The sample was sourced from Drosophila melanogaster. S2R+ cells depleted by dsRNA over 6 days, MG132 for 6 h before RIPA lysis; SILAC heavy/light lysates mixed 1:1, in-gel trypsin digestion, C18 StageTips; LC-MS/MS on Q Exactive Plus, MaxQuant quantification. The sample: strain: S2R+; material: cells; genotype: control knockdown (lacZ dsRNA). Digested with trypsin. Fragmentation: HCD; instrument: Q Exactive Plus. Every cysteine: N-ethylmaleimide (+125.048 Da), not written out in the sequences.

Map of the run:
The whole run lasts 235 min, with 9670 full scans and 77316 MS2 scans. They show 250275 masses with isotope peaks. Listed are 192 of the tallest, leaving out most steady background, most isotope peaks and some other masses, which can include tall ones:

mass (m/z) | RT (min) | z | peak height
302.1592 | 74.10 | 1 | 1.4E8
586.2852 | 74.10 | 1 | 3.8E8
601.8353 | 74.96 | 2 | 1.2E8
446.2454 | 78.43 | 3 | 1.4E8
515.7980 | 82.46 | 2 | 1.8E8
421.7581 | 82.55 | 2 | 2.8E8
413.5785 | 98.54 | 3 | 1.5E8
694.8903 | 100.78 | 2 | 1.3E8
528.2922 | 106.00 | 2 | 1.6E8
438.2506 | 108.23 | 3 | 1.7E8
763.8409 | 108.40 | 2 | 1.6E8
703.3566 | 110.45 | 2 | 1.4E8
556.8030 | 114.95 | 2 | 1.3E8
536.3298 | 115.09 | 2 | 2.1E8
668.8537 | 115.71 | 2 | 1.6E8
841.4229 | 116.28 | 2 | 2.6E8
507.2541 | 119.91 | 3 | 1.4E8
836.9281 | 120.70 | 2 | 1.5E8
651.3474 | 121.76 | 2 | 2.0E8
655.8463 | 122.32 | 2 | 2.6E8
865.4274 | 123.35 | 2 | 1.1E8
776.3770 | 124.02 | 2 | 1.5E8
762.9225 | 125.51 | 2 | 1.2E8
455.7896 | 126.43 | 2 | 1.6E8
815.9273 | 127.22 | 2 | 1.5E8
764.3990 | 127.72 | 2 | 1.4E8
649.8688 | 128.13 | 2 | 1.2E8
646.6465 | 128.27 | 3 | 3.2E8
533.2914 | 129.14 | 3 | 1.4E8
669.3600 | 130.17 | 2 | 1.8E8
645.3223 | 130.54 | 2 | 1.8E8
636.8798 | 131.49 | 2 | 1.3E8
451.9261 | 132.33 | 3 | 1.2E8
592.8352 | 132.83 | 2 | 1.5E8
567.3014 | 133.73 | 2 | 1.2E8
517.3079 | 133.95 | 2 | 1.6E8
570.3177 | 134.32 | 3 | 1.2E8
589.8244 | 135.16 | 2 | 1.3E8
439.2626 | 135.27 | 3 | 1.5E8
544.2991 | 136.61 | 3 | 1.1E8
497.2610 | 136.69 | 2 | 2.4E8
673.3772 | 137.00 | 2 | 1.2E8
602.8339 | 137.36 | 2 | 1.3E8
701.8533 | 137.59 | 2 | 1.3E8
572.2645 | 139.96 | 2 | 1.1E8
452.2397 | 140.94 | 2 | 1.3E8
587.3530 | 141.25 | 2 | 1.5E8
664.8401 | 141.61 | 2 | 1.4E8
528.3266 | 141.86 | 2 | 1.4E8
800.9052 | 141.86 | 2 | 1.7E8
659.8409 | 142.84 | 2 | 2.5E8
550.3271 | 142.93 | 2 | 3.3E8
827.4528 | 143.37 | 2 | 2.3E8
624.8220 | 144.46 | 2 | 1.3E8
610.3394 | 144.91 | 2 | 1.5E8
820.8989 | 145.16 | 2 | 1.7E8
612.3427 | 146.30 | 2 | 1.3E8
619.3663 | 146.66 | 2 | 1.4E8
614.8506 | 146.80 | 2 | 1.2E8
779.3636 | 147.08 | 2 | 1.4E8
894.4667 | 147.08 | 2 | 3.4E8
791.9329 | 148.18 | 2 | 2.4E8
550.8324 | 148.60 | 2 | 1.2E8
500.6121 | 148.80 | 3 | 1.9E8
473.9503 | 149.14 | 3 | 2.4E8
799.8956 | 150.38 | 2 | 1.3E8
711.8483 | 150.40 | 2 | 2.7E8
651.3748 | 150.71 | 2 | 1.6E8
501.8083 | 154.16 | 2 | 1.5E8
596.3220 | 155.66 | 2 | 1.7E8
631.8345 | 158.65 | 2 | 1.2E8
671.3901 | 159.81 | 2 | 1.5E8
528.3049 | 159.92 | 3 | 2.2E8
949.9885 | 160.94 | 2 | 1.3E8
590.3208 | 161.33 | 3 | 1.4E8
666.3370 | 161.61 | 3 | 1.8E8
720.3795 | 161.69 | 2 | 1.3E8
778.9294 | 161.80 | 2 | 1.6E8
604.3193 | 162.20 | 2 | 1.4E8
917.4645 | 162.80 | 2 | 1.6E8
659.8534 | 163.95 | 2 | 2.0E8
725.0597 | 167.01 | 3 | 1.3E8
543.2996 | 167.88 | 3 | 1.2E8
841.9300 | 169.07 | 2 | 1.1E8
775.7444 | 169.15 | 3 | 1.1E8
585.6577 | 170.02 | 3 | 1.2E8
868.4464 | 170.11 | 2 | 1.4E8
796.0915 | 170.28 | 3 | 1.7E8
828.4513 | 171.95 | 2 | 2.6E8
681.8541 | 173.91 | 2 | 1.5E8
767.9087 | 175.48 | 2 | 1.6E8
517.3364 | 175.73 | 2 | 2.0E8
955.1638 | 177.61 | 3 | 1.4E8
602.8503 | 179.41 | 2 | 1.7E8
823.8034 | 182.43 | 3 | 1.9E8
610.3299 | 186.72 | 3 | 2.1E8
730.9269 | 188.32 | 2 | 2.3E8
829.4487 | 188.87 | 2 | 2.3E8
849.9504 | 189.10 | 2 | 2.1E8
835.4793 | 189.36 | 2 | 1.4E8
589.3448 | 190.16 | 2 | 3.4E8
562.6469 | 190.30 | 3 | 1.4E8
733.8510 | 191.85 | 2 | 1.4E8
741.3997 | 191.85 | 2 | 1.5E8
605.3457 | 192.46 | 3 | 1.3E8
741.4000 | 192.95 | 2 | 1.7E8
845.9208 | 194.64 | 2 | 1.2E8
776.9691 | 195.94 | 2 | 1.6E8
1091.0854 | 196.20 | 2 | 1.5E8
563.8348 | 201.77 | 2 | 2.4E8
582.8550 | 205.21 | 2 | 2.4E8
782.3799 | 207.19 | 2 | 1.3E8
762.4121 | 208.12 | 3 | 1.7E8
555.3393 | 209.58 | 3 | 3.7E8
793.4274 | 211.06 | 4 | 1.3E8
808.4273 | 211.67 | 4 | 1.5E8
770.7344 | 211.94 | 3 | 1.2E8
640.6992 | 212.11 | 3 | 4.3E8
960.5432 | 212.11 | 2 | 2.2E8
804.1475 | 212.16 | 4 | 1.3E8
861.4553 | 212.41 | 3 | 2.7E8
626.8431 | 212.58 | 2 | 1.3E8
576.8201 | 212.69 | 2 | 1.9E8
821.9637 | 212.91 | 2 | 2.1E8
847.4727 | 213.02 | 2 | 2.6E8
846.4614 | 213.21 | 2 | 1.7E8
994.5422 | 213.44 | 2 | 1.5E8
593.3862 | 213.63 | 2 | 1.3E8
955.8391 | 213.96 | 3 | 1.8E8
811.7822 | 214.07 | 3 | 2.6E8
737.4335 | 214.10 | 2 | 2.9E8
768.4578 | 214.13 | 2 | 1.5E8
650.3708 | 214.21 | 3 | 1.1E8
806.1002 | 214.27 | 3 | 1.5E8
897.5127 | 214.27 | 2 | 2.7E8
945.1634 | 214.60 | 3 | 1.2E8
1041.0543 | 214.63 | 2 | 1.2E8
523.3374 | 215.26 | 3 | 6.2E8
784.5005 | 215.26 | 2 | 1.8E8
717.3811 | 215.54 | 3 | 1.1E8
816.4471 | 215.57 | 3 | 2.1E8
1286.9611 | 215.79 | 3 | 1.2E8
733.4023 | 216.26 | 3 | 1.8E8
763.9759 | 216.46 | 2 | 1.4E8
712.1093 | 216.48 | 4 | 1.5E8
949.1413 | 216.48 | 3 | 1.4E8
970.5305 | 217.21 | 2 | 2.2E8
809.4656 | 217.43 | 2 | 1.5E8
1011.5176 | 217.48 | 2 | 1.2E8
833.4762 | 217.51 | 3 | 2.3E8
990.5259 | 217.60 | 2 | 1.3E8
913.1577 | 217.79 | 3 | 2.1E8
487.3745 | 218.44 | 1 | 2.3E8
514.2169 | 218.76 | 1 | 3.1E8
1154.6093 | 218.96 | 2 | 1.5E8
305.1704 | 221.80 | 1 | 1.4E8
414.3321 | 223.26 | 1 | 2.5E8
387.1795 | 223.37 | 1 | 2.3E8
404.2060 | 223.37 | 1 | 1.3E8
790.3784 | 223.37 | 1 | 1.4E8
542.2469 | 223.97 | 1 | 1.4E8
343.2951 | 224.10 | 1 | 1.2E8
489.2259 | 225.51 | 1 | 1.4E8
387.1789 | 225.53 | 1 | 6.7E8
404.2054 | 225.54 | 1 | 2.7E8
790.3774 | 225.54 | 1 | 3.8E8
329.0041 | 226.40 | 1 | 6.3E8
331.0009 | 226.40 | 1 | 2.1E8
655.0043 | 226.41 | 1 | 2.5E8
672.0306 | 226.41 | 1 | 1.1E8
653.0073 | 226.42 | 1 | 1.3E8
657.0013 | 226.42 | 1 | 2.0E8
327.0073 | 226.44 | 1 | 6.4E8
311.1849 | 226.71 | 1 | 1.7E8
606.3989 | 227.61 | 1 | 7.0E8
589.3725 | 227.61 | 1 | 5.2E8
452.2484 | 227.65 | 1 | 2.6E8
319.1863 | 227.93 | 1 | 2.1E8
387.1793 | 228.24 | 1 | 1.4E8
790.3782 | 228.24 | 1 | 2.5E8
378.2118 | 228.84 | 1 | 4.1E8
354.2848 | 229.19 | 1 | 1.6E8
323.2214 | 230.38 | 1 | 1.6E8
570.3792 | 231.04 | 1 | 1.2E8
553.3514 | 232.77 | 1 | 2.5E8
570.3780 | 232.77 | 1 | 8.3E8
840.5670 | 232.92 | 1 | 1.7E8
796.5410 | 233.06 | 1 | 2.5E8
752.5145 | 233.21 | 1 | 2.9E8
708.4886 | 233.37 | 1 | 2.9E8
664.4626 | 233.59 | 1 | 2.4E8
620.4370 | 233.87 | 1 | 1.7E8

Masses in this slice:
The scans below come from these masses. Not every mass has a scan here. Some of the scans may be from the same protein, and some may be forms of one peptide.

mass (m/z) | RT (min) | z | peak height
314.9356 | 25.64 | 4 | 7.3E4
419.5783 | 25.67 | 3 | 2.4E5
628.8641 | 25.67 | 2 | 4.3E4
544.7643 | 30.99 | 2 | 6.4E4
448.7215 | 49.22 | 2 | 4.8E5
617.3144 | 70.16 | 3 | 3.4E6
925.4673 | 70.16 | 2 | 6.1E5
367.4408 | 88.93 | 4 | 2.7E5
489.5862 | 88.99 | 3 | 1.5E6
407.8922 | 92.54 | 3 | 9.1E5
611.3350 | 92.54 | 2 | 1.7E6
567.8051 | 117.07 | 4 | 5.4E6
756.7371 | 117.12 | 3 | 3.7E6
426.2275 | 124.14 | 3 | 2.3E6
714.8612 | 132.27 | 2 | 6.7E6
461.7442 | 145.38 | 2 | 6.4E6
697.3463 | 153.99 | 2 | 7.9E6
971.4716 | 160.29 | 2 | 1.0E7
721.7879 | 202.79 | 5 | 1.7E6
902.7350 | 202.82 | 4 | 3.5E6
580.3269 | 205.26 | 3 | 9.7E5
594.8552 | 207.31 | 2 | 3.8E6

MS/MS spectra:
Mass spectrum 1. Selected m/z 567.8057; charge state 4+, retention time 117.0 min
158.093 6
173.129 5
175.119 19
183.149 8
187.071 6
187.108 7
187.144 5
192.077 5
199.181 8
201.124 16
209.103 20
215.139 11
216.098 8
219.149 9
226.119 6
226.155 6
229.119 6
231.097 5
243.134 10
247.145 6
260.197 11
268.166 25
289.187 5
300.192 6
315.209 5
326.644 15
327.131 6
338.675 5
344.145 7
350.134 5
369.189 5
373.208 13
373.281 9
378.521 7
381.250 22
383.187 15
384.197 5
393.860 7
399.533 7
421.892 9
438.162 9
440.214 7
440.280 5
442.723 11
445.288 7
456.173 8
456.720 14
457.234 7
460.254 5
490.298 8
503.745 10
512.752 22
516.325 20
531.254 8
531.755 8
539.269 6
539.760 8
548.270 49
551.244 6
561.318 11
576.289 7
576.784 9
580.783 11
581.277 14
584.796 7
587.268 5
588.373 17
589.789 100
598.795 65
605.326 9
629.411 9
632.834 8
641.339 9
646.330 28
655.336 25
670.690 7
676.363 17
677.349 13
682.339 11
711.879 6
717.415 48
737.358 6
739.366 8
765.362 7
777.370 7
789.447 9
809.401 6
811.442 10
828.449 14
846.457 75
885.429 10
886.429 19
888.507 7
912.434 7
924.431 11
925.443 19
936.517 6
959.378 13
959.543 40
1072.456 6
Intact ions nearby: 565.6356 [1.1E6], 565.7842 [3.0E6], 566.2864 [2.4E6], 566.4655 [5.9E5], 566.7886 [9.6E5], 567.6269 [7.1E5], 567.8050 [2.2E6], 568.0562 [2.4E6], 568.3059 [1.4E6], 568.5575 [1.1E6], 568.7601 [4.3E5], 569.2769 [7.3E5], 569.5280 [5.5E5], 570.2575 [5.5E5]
Candidates:
  KPFGHNQSQATILEENTILK	confident, 99%
Source protein: non-specific serine/threonine protein kinase (Tlk, B7Z126)
Peak labels:
187.144,y3++
215.139,internal TI
216.098,internal QS
226.155,b2
243.134,internal LE
260.197,y2
373.281,y3
399.533,b11+++
440.214,b8-NH3++
503.745,b9-H2O++
512.752,b9++
539.269,b10-H2O++
539.760,b10-NH3++
548.270,b10++
588.373,y5
589.789,b11-H2O++
598.795,b11++
646.330,b12-H2O++
655.336,b12++
711.879,b13++
717.415,y6
809.401,b7
828.449,y7-H2O
846.457,y7
959.543,y8

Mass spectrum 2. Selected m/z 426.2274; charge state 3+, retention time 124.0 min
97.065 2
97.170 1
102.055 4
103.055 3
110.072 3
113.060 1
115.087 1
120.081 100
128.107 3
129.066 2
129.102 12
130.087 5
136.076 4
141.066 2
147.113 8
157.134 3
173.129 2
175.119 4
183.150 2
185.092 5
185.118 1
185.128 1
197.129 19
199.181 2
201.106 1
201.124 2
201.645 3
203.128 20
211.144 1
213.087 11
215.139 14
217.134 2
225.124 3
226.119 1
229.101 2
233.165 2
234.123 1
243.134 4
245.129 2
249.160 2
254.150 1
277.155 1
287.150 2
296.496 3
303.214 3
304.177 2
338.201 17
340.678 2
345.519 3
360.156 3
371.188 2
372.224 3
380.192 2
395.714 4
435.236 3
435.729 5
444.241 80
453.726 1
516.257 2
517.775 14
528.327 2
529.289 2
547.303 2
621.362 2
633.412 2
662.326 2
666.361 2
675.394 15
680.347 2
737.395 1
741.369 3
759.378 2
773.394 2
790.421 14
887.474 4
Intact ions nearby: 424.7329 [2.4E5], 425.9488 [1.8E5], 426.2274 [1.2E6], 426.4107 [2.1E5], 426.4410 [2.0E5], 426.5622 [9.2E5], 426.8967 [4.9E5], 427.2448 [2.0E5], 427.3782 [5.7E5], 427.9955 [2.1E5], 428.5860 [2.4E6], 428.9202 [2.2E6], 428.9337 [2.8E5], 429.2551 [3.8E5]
Candidates:
  ELFPDFRPQK	confident, 99%
Source protein: Transcription initiation factor TFIID subunit 1 (Taf1, P51123)
Peak labels:
102.055,a1
120.081,immonium F
129.102,y1-H2O
130.087,y1-NH3
147.113,y1
185.092,internal PD-CO
213.087,internal PD
215.139,a2
217.134,internal FP-CO
225.124,b2-H2O
226.119,internal PQ
243.134,b2
245.129,internal FP
296.496,y7+++
304.177,internal FR
338.201,y5++
345.519,y8+++
360.156,internal FPD
372.224,y3
395.714,y6++
435.236,y7-H2O++
435.729,y7-NH3++
444.241,y7++
516.257,internal PDFR
517.775,y8++
528.327,y4
529.289,internal FRPQ
675.394,y5
741.369,internal PDFRPQ
773.394,y6-NH3
790.421,y6
887.474,y7

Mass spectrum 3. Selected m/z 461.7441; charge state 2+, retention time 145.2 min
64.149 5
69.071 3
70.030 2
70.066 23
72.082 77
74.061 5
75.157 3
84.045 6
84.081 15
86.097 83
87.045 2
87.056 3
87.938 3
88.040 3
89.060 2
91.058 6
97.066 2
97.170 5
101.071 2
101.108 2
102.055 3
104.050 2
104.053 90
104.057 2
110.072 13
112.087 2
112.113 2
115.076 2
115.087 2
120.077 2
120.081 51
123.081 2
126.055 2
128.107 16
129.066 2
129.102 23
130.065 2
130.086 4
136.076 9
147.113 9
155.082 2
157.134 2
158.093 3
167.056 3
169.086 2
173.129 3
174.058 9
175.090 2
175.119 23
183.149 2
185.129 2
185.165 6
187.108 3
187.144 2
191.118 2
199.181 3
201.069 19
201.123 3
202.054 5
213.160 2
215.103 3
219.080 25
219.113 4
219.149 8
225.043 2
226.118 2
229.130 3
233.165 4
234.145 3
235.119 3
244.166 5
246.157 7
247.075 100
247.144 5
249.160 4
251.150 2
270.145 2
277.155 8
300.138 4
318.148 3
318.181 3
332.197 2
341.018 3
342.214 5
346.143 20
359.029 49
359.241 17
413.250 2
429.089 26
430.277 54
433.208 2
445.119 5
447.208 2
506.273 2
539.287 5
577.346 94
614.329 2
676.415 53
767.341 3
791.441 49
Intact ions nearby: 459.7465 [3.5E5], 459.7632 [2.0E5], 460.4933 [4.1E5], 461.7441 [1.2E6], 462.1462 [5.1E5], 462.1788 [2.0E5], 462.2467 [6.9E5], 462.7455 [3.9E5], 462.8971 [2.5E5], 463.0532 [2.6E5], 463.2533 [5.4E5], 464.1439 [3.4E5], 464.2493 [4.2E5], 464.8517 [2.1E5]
Candidates:
  MDVFALAR	confident, 99%
Source protein: non-specific serine/threonine protein kinase (Tlk, B7Z126)
Peak labels:
72.082,immonium V
86.097,immonium L/I
88.040,immonium D
104.053,immonium M
112.087,immonium R-NH3
120.081,immonium F
157.134,internal AL-CO
158.093,y1-NH3
175.119,y1
185.129,internal AL
187.108,internal DV-CO
191.118,internal FA-CO
215.103,internal DV
219.080,a2
219.113,internal FA
219.149,internal VF-CO
229.130,y2-NH3
246.157,y2
247.075,b2
247.144,internal VF
318.148,a3
318.181,internal VFA
332.197,internal FAL
342.214,y3-NH3
346.143,b3
359.241,y3
413.250,y4-NH3
430.277,y4
433.208,internal DVFA
577.346,y5
676.415,y6
791.441,y7

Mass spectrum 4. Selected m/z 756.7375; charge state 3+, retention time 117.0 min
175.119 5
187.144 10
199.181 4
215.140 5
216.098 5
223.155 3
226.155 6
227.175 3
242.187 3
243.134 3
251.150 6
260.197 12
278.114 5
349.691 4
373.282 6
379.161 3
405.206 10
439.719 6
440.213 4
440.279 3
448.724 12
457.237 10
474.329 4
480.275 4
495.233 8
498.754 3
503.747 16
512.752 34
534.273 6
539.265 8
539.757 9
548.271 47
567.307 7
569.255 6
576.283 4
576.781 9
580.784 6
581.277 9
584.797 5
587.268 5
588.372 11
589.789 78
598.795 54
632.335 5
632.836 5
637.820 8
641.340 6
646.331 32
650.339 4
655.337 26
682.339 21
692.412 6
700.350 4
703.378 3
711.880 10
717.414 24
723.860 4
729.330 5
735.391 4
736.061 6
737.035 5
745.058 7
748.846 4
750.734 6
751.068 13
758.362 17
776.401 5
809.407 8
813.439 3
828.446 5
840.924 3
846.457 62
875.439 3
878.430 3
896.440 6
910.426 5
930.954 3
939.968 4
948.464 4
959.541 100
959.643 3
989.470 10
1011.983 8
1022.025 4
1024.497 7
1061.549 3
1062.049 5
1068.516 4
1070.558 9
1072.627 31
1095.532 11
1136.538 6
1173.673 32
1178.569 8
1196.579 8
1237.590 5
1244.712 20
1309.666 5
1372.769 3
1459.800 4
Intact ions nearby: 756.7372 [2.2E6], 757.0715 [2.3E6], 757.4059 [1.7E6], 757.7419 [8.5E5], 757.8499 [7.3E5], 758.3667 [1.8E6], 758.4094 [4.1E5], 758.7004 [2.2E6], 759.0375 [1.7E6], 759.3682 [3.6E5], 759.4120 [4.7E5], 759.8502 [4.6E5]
Same neutral mass as scan 1, at another charge and at about the same time. The peaks in common include that scan's b13++, y2, y3, y3++, y5, y6, y7 and y8.
Candidates:
  KPFGHNQSQATILEENTILK	confident, 99%
Source protein: non-specific serine/threonine protein kinase (Tlk, B7Z126)
Peak labels:
187.144,y3++
199.181,internal IL-CO
215.140,internal TI
216.098,internal QS
226.155,b2
227.175,internal IL
242.187,y2-H2O
243.134,internal LE
260.197,y2
373.282,y3
405.206,b7++
439.719,b8-H2O++
440.213,b8-NH3++
448.724,b8++
474.329,y4
480.275,y8++
503.747,b9-H2O++
512.752,b9++
539.265,b10-H2O++
539.757,b10-NH3++
548.271,b10++
567.307,b5
588.372,y5
589.789,b11-H2O++
598.795,b11++
646.331,b12-H2O++
655.337,b12++
711.880,b13++
717.414,y6
750.734,parent-H2O+++
751.068,parent-NH3+++
776.401,b14++
809.407,b7
828.446,y7-H2O
840.924,b15++
846.457,y7
878.430,b8-H2O
896.440,b8
948.464,b17++
959.541,y8
1022.025,y18++
1024.497,b9
1061.549,b19++
1062.049,y19-NH3++
1070.558,y19++
1072.627,y9
1095.532,b10
1173.673,y10
1178.569,b11-H2O
1196.579,b11
1244.712,y11
1309.666,b12
1372.769,y12
1459.800,y13

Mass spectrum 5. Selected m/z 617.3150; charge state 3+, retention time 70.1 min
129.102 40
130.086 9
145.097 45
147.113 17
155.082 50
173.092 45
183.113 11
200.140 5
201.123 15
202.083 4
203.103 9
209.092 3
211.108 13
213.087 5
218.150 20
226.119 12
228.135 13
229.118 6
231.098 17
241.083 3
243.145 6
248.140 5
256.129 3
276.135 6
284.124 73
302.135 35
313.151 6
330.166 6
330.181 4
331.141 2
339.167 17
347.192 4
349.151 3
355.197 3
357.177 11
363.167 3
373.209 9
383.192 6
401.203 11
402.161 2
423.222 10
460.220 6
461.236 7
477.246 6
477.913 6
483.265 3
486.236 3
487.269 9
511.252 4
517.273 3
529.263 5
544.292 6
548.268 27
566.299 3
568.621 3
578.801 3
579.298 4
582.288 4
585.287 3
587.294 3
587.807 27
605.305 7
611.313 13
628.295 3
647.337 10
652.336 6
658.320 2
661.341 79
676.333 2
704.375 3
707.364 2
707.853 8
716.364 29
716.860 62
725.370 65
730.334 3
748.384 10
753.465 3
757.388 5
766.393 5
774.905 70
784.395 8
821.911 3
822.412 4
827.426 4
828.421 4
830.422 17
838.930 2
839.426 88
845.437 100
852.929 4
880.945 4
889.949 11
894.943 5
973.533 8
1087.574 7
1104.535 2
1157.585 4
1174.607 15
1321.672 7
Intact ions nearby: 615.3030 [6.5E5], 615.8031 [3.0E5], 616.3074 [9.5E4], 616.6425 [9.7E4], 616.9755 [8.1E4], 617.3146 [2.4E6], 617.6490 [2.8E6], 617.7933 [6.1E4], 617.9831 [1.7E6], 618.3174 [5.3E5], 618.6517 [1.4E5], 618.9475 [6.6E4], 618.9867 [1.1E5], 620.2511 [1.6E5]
Candidates:
  ATEVQFSNKPTVSNEAK	confident, 99%
Source protein: non-specific serine/threonine protein kinase (Tlk, B7Z126)
Peak labels:
129.102,y1-H2O
130.086,y1-NH3
145.097,a2
147.113,y1
155.082,b2-H2O
173.092,b2
200.140,y2-H2O
201.123,y2-NH3
202.083,internal SN
203.103,internal TE-CO
211.108,internal EV-H2O
213.087,internal TE-H2O
218.150,y2
228.135,internal VQ
229.118,internal EV
231.098,internal TE
243.145,internal NK
248.140,internal QF-CO
276.135,internal QF
284.124,b3-H2O
302.135,b3
330.166,y3-NH3
331.141,internal FSN-H2O
339.167,internal EVQ-H2O
347.192,y3
349.151,internal FSN
357.177,internal EVQ
363.167,internal QFS
373.209,a4
383.192,b4-H2O
401.203,b4
402.161,internal SNEA
423.222,y8++
461.236,y4
477.246,internal FSNK
487.269,y9++
511.252,b5-H2O
529.263,b5
544.292,y10++
548.268,y5
578.801,y11-H2O++
579.298,y11-NH3++
587.807,y11++
611.313,parent-H2O+++
628.295,internal PTVSNE
647.337,y6
652.336,y12-H2O++
658.320,b6-H2O
661.341,y12++
676.333,b6
716.364,y13-H2O++
716.860,y13-NH3++
725.370,y13++
748.384,y7
766.393,y14-NH3++
774.905,y14++
827.426,y8-H2O
830.422,y15-H2O++
839.426,y15++
845.437,y8
880.945,y16-H2O++
889.949,y16++
973.533,y9
1087.574,y10
1157.585,y11-NH3
1174.607,y11
1321.672,y12

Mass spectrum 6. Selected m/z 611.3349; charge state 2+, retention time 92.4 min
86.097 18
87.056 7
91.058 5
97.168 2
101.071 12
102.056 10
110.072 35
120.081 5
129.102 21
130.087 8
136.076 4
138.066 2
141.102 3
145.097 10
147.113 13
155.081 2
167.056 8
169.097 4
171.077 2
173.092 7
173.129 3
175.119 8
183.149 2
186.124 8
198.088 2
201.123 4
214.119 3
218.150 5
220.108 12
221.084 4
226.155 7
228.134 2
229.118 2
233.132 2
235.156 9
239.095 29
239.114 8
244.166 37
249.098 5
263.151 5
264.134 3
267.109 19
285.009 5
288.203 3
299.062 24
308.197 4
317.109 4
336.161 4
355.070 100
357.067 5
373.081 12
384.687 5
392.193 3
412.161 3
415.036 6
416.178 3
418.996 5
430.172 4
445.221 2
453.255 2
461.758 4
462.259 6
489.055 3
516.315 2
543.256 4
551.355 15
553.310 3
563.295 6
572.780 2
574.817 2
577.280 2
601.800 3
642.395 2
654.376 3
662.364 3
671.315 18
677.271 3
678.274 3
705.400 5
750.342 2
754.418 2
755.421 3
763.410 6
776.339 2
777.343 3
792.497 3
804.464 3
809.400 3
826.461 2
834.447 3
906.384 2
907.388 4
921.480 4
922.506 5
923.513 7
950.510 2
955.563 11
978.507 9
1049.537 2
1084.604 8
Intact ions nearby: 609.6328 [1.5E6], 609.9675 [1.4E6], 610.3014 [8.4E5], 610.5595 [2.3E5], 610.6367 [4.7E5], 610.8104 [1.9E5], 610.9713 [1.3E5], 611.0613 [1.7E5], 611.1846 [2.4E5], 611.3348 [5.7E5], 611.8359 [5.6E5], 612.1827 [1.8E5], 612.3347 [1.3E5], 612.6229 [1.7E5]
Candidates:
  HEYIQPPIPK	confident, 99%
Source protein: non-specific serine/threonine protein kinase (Tlk, B7Z126)
Peak labels:
86.097,immonium L/I
101.071,immonium Q
102.056,immonium E
110.072,immonium H
129.102,y1-H2O
130.087,y1-NH3
136.076,immonium Y
147.113,y1
226.155,y2-H2O
239.114,a2
244.166,y2
249.098,b2-H2O
267.109,b2
308.197,internal PPI
336.161,b5++
384.687,b6++
412.161,b3-H2O
430.172,b3
543.256,b4
551.355,y5
671.315,b5
792.497,y7
950.510,a8
955.563,y8
978.507,b8
1084.604,y9

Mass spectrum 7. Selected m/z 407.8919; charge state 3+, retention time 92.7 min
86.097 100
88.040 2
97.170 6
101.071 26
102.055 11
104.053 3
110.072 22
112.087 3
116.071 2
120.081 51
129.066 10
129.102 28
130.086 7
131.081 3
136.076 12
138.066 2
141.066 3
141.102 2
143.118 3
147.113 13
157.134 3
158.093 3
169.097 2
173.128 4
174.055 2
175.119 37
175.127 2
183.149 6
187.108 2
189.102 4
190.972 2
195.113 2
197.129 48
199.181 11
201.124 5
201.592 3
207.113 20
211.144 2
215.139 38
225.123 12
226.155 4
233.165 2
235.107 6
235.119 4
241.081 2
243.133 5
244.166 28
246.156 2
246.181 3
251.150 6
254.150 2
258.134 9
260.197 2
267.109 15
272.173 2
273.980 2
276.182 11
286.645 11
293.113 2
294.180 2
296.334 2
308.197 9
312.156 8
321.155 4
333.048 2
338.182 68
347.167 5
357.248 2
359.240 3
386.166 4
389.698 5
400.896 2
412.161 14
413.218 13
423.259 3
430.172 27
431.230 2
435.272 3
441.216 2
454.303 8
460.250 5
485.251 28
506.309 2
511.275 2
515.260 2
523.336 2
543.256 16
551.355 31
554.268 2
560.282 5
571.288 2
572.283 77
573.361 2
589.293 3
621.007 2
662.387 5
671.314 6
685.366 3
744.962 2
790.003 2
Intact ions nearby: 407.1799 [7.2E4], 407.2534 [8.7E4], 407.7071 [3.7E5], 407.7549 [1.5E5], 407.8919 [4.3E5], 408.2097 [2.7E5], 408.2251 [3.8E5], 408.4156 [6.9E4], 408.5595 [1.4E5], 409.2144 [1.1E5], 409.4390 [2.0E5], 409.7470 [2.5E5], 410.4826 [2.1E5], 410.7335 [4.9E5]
The same neutral mass as scan 6, in a different charge state and at about the same time. The peaks in common include that scan's b2, b3, b4, b5, y1, y2 and y5.
Candidates:
  HEYIQPPIPK	confident, 99%
Source protein: non-specific serine/threonine protein kinase (Tlk, B7Z126)
Peak labels:
86.097,immonium L/I
101.071,immonium Q
102.055,immonium E
110.072,immonium H
129.102,y1-H2O
130.086,y1-NH3
136.076,immonium Y
147.113,y1
226.155,y2-H2O
244.166,y2
267.109,b2
276.182,y5++
308.197,internal PPI
357.248,y3
412.161,b3-H2O
430.172,b3
454.303,y4
515.260,a4
543.256,b4
551.355,y5
662.387,y6-NH3
671.314,b5

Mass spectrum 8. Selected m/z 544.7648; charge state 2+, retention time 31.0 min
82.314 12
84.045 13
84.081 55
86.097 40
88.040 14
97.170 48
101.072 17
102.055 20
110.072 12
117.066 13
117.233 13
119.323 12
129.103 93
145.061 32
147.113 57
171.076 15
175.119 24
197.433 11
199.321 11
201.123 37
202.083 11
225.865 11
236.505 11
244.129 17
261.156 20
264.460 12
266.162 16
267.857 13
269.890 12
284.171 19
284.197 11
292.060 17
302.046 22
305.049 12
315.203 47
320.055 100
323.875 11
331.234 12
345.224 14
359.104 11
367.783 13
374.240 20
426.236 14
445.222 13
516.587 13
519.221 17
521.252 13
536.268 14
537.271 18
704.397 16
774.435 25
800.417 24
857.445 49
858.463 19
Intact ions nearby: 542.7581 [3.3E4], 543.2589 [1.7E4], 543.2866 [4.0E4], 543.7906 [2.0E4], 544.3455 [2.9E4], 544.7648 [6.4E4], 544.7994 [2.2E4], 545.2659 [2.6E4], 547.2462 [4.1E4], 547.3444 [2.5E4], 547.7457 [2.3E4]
Candidates:
  SGSGGGIEEPAK	probable, 85%
Source protein: Transcription initiation factor TFIID subunit 1 (Taf1, P51123)
Peak labels:
84.045,immonium E-H2O
84.081,immonium K-NH3
86.097,immonium L/I
102.055,immonium E
117.066,a2
129.103,y1-H2O
145.061,b2
147.113,y1
201.123,y2-NH3
202.083,internal GSG
315.203,y3
426.236,y4-H2O
800.417,y8
857.445,y9

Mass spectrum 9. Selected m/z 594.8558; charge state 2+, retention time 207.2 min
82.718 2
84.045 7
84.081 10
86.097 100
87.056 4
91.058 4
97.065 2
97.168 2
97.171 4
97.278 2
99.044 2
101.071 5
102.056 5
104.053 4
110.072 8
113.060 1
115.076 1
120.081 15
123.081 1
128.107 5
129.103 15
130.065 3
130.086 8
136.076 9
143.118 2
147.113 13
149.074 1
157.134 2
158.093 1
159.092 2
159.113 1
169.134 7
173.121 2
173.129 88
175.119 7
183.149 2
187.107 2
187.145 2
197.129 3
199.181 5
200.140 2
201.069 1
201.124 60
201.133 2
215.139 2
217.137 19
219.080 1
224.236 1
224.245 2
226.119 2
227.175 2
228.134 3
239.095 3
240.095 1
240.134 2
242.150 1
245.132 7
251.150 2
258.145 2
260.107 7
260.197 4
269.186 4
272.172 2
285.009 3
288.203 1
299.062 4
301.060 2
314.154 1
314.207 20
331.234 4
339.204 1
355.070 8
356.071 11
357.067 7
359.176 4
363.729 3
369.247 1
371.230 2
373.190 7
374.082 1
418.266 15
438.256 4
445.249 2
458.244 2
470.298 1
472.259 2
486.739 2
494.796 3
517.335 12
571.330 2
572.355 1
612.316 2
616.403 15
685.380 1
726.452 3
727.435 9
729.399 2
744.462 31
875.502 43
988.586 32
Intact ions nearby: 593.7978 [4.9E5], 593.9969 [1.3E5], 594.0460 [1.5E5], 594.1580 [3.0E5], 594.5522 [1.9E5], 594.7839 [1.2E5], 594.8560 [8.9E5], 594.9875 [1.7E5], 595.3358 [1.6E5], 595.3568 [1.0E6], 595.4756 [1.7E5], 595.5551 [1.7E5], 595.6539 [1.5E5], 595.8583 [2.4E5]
Candidates:
  SIIMQVVSALK	confident, 99%
Source protein: non-specific serine/threonine protein kinase (Tlk, B7Z126)
Peak labels:
84.045,immonium Q-NH3
84.081,immonium K-NH3
86.097,immonium L/I
101.071,immonium Q
104.053,immonium M
129.103,y1-H2O
130.086,y1-NH3
147.113,y1
159.113,internal VS-CO
173.129,a2
187.107,internal VS
199.181,internal II-CO
200.140,internal QV-CO
201.124,b2
217.137,internal IM-CO
227.175,internal II
228.134,internal QV
240.134,internal VSA-H2O
245.132,internal IM
258.145,internal VSA
260.107,internal MQ
260.197,y2
314.207,b3
331.234,y3
359.176,internal MQV
363.729,y7-H2O++
371.230,internal VSAL
373.190,internal IMQ
418.266,y4
438.256,y8++
445.249,b4
458.244,internal MQVV
472.259,internal IMQV
494.796,y9++
517.335,y5
616.403,y6
726.452,y7-H2O
727.435,y7-NH3
744.462,y7
875.502,y8
988.586,y9

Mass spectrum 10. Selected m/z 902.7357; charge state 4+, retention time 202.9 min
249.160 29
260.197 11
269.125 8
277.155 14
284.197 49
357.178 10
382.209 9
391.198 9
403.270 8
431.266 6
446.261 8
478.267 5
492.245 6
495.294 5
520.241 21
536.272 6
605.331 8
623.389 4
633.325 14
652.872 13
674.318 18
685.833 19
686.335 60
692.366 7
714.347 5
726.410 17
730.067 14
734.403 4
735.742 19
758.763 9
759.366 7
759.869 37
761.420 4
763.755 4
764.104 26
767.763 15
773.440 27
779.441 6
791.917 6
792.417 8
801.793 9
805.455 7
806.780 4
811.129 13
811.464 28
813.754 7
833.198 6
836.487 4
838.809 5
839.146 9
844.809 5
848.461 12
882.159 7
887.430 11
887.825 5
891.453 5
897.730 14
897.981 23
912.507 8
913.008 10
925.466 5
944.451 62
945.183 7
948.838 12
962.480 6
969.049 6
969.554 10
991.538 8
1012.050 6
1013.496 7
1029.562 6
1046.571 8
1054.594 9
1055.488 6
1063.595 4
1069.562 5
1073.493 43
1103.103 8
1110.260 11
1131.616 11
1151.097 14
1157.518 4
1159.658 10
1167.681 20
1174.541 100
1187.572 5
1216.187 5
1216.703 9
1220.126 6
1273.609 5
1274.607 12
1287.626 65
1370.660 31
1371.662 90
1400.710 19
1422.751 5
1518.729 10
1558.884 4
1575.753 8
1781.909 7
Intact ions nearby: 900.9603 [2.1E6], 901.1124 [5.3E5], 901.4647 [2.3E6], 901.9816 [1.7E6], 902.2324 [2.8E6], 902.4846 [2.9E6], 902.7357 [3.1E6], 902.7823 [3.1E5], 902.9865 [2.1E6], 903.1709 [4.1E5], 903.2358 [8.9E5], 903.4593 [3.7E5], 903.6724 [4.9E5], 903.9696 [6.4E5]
Candidates:
  YLNEIKPPVIHYDLKPGNILLTEGNVCGEIK as its M+3 isotope	confident, 99%
Source protein: non-specific serine/threonine protein kinase (Tlk, B7Z126)
Peak labels:
249.160,a2
260.197,y2
269.125,internal PGN
277.155,b2
357.178,internal LNE
382.209,internal PGNI
391.198,b3
446.261,y4
478.267,b8++
492.245,a4
495.294,internal PGNIL
520.241,b4
605.331,a5
633.325,b5
652.872,b11++
674.318,y5
734.403,b12++
735.742,b19+++
761.420,b6
773.440,b20+++
791.917,b13++
792.417,b13++ isotope
811.129,b21+++
811.464,b21+++ isotope
844.809,b22+++
848.461,b14++
887.430,y7
887.825,b23+++
891.453,y16++
897.730,parent-NH3++++
897.981,parent-NH3++++ isotope
912.507,b15++
913.008,b15++ isotope
944.451,y8
948.838,y25+++
991.538,y26+++
1012.050,y18++
1046.571,b18++
1054.594,b9
1055.488,y9-H2O
1069.562,y19++
1073.493,y9
1103.103,b19++
1110.260,y29+++
1151.097,y20++
1157.518,y10-NH3
1159.658,b20++
1167.681,b10
1174.541,y10
1216.187,b21++
1287.626,y11
1400.710,y12
1422.751,y25++
1781.909,y16

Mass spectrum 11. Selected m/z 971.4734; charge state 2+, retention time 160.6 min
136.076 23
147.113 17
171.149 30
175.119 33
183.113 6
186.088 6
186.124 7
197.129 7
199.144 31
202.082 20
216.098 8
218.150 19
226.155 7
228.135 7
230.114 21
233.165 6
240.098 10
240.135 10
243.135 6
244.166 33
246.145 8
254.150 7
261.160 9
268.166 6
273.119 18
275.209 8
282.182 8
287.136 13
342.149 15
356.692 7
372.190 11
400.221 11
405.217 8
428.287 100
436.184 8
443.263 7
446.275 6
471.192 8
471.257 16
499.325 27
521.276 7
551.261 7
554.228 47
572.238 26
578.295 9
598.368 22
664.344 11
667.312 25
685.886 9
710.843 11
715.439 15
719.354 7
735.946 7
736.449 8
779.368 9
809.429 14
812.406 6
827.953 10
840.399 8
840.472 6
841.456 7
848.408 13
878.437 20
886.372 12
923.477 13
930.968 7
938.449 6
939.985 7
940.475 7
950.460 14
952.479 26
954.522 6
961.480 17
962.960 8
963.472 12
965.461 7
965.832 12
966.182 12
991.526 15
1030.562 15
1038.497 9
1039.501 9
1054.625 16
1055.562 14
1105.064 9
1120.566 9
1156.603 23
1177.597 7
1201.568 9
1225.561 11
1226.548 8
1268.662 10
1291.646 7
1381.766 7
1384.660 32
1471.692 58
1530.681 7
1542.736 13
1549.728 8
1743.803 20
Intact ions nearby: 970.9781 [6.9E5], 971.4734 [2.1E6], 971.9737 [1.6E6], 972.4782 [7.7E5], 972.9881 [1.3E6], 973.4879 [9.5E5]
Candidates:
  VVSNASCTTNCLAPLAK	confident, 99%
Source protein: Glyceraldehyde-3-phosphate dehydrogenase 1 (Gapdh1, P07486) (or a close relative)
Peak labels:
147.113,y1
171.149,a2
199.144,b2
218.150,y2
268.166,b3-H2O
273.119,internal SNA
282.182,internal LAP
372.190,internal VSNA
400.221,b4
428.287,y4
443.263,a5
471.257,b5
499.325,y5
840.472,y7
962.960,parent-NH3++
1055.562,y9
1156.603,y10
1384.660,y11
1471.692,y12
1542.736,y13
1743.803,y15

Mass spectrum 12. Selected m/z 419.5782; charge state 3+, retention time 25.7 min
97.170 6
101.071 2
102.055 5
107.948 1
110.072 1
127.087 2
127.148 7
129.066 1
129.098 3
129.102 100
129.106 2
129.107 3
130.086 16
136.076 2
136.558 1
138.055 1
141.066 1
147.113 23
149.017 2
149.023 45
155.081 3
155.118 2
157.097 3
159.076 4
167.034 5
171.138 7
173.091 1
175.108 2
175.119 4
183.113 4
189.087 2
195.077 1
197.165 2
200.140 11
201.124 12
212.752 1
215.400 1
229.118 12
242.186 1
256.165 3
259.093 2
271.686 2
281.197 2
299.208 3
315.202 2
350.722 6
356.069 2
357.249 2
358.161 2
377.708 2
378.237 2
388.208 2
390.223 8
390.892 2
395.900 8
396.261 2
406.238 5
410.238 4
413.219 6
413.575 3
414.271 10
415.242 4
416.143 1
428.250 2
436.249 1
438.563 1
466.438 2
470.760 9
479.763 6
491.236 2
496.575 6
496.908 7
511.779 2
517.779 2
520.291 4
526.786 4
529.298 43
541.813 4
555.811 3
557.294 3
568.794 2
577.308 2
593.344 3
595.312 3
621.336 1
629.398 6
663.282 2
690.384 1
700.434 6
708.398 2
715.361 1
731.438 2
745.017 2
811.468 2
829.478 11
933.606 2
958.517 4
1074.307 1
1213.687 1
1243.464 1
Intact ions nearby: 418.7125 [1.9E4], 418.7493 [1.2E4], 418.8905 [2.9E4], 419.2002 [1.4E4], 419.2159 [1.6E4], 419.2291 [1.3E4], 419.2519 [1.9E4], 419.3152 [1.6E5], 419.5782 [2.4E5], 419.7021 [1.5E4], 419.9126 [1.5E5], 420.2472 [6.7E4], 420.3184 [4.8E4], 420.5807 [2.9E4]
Candidates:
  AKVEEASKGPLK	confident, 99%
Source protein: Glyceraldehyde-3-phosphate dehydrogenase 1 (Gapdh1, P07486)
Peak labels:
102.055,immonium E
129.102,y1-H2O
130.086,y1-NH3
147.113,y1
183.113,b2-NH3
200.140,b2
242.186,y2-H2O
271.686,y5++
281.197,b3-H2O
299.208,b3
315.202,y6++
350.722,y7++
357.249,y3
358.161,internal VEE
395.900,y11+++
396.261,y4-H2O
406.238,y8-H2O++
410.238,b4-H2O
413.575,parent-H2O+++
414.271,y4
415.242,y8++
428.250,b4
470.760,y9-H2O++
479.763,y9++
520.291,y10-H2O++
529.298,y10++
555.811,b11++
557.294,b5
593.344,y11++
629.398,y6
700.434,y7
715.361,b7
811.468,y8-H2O
829.478,y8
958.517,y9

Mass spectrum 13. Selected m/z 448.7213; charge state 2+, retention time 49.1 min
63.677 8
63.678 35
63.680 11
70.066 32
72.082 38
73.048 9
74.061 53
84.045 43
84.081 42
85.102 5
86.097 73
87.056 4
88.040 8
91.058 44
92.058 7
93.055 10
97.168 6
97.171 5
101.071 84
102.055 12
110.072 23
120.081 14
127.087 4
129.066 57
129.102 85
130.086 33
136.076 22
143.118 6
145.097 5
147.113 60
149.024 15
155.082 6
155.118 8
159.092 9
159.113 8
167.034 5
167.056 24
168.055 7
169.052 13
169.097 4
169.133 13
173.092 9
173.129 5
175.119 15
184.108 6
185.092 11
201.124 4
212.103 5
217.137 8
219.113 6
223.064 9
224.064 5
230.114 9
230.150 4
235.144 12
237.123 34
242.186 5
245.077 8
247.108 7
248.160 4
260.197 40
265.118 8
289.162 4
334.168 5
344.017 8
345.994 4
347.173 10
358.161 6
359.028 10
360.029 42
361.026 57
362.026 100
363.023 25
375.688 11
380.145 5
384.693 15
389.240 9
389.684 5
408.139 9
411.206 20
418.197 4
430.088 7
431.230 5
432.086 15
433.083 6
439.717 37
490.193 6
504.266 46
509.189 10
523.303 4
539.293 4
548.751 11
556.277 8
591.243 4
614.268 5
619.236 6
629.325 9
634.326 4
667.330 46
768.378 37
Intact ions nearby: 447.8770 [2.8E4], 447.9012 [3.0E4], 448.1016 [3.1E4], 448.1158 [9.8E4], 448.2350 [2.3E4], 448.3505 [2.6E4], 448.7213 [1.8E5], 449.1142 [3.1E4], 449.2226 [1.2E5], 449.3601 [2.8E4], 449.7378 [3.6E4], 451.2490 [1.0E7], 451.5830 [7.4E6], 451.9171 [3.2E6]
Candidates:
  GATYDEIK	confident, 99%
Source protein: Glyceraldehyde-3-phosphate dehydrogenase 1 (Gapdh1, P07486)
Peak labels:
74.061,immonium T
84.045,immonium E-H2O
84.081,immonium K-NH3
86.097,immonium L/I
88.040,immonium D
101.071,a2
102.055,immonium E
129.066,b2
129.102,y1-H2O
130.086,y1-NH3
136.076,immonium Y
147.113,y1
212.103,b3-H2O
230.114,b3
242.186,y2-H2O
260.197,y2
334.168,y5++
358.161,internal DEI
375.688,y6-H2O++
380.145,internal TYD
384.693,y6++
389.240,y3
408.139,internal YDE
411.206,y7-H2O++
439.717,parent-H2O++
490.193,b5-H2O
504.266,y4
509.189,internal TYDE
619.236,b6-H2O
667.330,y5
768.378,y6

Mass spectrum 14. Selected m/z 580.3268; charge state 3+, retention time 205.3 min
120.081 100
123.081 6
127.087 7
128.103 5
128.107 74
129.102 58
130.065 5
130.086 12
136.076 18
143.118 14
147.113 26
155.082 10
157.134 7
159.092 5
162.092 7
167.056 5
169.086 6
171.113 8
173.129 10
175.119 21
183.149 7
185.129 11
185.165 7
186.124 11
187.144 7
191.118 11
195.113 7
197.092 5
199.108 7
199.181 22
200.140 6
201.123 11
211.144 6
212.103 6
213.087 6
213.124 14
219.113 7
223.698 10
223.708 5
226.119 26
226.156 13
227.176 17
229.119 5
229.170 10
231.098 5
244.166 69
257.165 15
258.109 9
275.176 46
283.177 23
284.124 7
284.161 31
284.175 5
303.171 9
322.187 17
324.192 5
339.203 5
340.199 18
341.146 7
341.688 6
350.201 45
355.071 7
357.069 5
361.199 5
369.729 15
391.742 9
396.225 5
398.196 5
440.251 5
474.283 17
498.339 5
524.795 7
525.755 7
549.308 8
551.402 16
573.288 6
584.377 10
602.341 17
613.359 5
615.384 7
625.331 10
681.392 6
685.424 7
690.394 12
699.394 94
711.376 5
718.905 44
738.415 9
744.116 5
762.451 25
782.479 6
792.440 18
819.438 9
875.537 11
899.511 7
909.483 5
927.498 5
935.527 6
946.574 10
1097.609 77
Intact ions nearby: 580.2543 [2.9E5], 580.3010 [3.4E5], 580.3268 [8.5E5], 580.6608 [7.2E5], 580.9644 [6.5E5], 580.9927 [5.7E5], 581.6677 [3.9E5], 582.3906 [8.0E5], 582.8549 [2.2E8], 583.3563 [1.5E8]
Candidates:
  (ac)-LFGPGKPTSLPQIWR	probable, 85%
Source protein: Transcription initiation factor TFIID subunit 1 (Taf1, P51123)
Peak labels:
120.081,immonium F
127.087,internal GP-CO
128.107,a1
155.082,internal GP
159.092,immonium W
171.113,internal PT-CO
173.129,internal SL-CO
175.119,y1
183.149,internal LP-CO
186.124,internal GK
199.108,internal PT
201.123,internal SL
211.144,internal LP
212.103,internal GPG
226.119,internal PQ
226.156,internal KP
275.176,a2
283.177,internal PGK
303.171,b2
339.203,internal LPQ
340.199,internal GPGK
341.688,y5-NH3++
350.201,y5++
361.199,y2
474.283,y3
549.308,y9++
602.341,y4
613.359,y10++
625.331,b6-NH3
681.392,y12-H2O++
690.394,y12++
699.394,y5
718.905,y13++
792.440,y14++
899.511,y7
909.483,b9-H2O
927.498,b9
1097.609,y9

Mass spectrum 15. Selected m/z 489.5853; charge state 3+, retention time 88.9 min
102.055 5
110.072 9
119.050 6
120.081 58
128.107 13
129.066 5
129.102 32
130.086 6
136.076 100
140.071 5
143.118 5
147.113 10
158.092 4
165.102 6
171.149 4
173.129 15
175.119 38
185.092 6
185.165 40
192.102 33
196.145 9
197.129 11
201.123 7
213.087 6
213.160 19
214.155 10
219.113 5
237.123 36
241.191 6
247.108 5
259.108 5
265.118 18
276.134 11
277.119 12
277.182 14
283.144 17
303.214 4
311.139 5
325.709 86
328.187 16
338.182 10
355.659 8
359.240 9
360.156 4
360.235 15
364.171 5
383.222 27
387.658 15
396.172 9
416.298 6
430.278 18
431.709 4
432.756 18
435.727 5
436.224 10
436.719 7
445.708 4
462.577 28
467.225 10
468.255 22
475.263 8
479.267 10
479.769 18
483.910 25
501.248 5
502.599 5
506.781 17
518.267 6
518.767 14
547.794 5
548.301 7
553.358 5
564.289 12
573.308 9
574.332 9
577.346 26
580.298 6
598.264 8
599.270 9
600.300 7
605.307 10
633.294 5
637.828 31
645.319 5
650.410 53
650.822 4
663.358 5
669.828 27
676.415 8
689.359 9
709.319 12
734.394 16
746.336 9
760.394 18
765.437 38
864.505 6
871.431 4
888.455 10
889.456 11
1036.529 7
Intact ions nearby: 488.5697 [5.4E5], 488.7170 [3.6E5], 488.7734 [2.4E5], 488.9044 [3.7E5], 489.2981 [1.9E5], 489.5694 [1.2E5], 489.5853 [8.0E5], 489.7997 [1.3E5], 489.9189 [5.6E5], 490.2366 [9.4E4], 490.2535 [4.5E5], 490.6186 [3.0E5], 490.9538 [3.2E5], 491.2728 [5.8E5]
Compared with scan 3, the neutral mass is about 544.26 Da heavier. The peaks in common include scan 3's y1, y3, y4, y5 and y6.
Candidates:
  KEDRM(ox)DVFALAR	confident, 99%
Source protein: non-specific serine/threonine protein kinase (Tlk, B7Z126)
Peak labels:
102.055,immonium E
120.081,immonium F
158.092,y1-NH3
175.119,y1
359.240,y3
387.658,b6-NH3++
396.172,b6++
430.278,y4
445.708,b7++
468.255,parent-CH4SO+++
483.910,parent-NH3+++
547.794,y9++
573.308,y10-CH4SO++
577.346,y5
605.307,y10++
637.828,y11-CH4SO++
669.828,y11++
676.415,y6
Probable second peptide in the scan: YTYFQADVDGKR (3+), giving b2 265.118, y2 303.214, y3 360.235, y4 475.263, y5 574.332, y6 689.359, y7 760.394, y8 888.455

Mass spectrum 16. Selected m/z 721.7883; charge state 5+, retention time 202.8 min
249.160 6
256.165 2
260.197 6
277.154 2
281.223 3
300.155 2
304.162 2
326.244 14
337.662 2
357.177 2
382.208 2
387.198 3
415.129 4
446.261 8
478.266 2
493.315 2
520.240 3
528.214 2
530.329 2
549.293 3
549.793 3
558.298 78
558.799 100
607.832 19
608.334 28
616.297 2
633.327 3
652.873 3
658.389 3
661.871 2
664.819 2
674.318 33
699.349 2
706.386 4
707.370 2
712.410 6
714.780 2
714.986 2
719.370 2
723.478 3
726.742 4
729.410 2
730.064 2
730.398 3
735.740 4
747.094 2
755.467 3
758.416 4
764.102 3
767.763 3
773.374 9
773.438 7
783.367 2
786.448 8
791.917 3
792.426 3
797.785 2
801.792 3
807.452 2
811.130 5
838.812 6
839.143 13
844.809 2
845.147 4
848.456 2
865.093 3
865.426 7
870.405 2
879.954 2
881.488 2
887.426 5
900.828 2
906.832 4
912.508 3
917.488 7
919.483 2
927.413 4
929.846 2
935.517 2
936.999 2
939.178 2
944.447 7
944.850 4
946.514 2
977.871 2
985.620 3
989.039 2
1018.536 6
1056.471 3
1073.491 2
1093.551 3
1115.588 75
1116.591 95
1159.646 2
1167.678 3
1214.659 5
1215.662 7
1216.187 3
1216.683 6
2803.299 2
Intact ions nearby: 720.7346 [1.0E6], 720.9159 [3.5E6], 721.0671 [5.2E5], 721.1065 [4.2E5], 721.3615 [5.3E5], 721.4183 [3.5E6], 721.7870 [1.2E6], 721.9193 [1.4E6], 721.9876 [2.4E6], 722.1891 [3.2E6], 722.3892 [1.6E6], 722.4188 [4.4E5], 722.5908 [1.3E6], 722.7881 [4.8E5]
Candidates:
  YLNEIKPPVIHYDLKPGNILLTEGNVCGEIK	confident, 99%
Source protein: non-specific serine/threonine protein kinase (Tlk, B7Z126)
Peak labels:
249.160,a2
260.197,y2
277.154,b2
337.662,y5++
387.198,y6++
446.261,y4
478.266,b8++
520.240,b4
616.297,b5-NH3
633.327,b5
652.873,b11++
674.318,y5
735.740,b19+++
773.438,b20+++
791.917,b13++
792.426,b13++ isotope
811.130,b21+++
844.809,b22+++
845.147,b22+++ isotope
848.456,b14++
870.405,y7-NH3
887.426,y7
906.832,b24+++
912.508,b15++
927.413,y8-NH3
944.447,y8
944.850,b25+++
977.871,b26+++
1056.471,y9-NH3
1073.491,y9
1159.646,b20++
1167.678,b10
1216.187,b21++
1216.683,b21++ isotope

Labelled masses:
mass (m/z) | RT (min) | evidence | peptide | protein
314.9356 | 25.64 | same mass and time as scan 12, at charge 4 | AKVEEASKGPLK | Gapdh1
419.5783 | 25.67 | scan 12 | AKVEEASKGPLK | Gapdh1
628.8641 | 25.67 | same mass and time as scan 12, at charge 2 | AKVEEASKGPLK | Gapdh1
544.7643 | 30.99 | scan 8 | SGSGGGIEEPAK | Taf1
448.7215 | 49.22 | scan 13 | GATYDEIK | Gapdh1
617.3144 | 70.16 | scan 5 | ATEVQFSNKPTVSNEAK | Tlk
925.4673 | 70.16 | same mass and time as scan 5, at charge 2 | ATEVQFSNKPTVSNEAK | Tlk
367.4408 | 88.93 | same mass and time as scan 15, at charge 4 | KEDRM(ox)DVFALAR | Tlk
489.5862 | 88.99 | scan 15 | KEDRM(ox)DVFALAR | Tlk
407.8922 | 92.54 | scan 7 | HEYIQPPIPK | Tlk
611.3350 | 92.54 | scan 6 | HEYIQPPIPK | Tlk
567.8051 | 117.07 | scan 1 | KPFGHNQSQATILEENTILK | Tlk
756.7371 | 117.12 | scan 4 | KPFGHNQSQATILEENTILK | Tlk
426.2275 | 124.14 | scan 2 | ELFPDFRPQK | Taf1
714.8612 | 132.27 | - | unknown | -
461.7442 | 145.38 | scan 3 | MDVFALAR | Tlk
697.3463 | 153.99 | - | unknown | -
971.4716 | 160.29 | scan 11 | VVSNASCTTNCLAPLAK | Gapdh1 (or a close relative)
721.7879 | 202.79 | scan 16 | YLNEIKPPVIHYDLKPGNILLTEGNVCGEIK | Tlk
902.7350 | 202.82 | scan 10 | YLNEIKPPVIHYDLKPGNILLTEGNVCGEIK as its M+3 isotope | Tlk
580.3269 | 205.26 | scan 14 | (ac)-LFGPGKPTSLPQIWR | Taf1
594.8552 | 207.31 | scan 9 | SIIMQVVSALK | Tlk

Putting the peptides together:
- Scans 1, 3, 4, 5, 6, 7, 9, 10, 15 and 16: 7 peptides of non-specific serine/threonine protein kinase (Tlk, B7Z126). These scans cover residues 1257-1298, 1367-1403 and 1414-1435 of its 1489 residues.
- Scans 2, 8 and 14: 3 peptides of Transcription initiation factor TFIID subunit 1 (Taf1, P51123). These scans cover residues 180-191, 233-242 and 249-263 of its 2129 residues.
- Scans 11, 12 and 13: 3 peptides of Glyceraldehyde-3-phosphate dehydrogenase 1 (Gapdh1, P07486). These scans cover residues 143-159 and 249-268 of its 332 residues. 1 of the peptides could also come from a close relative.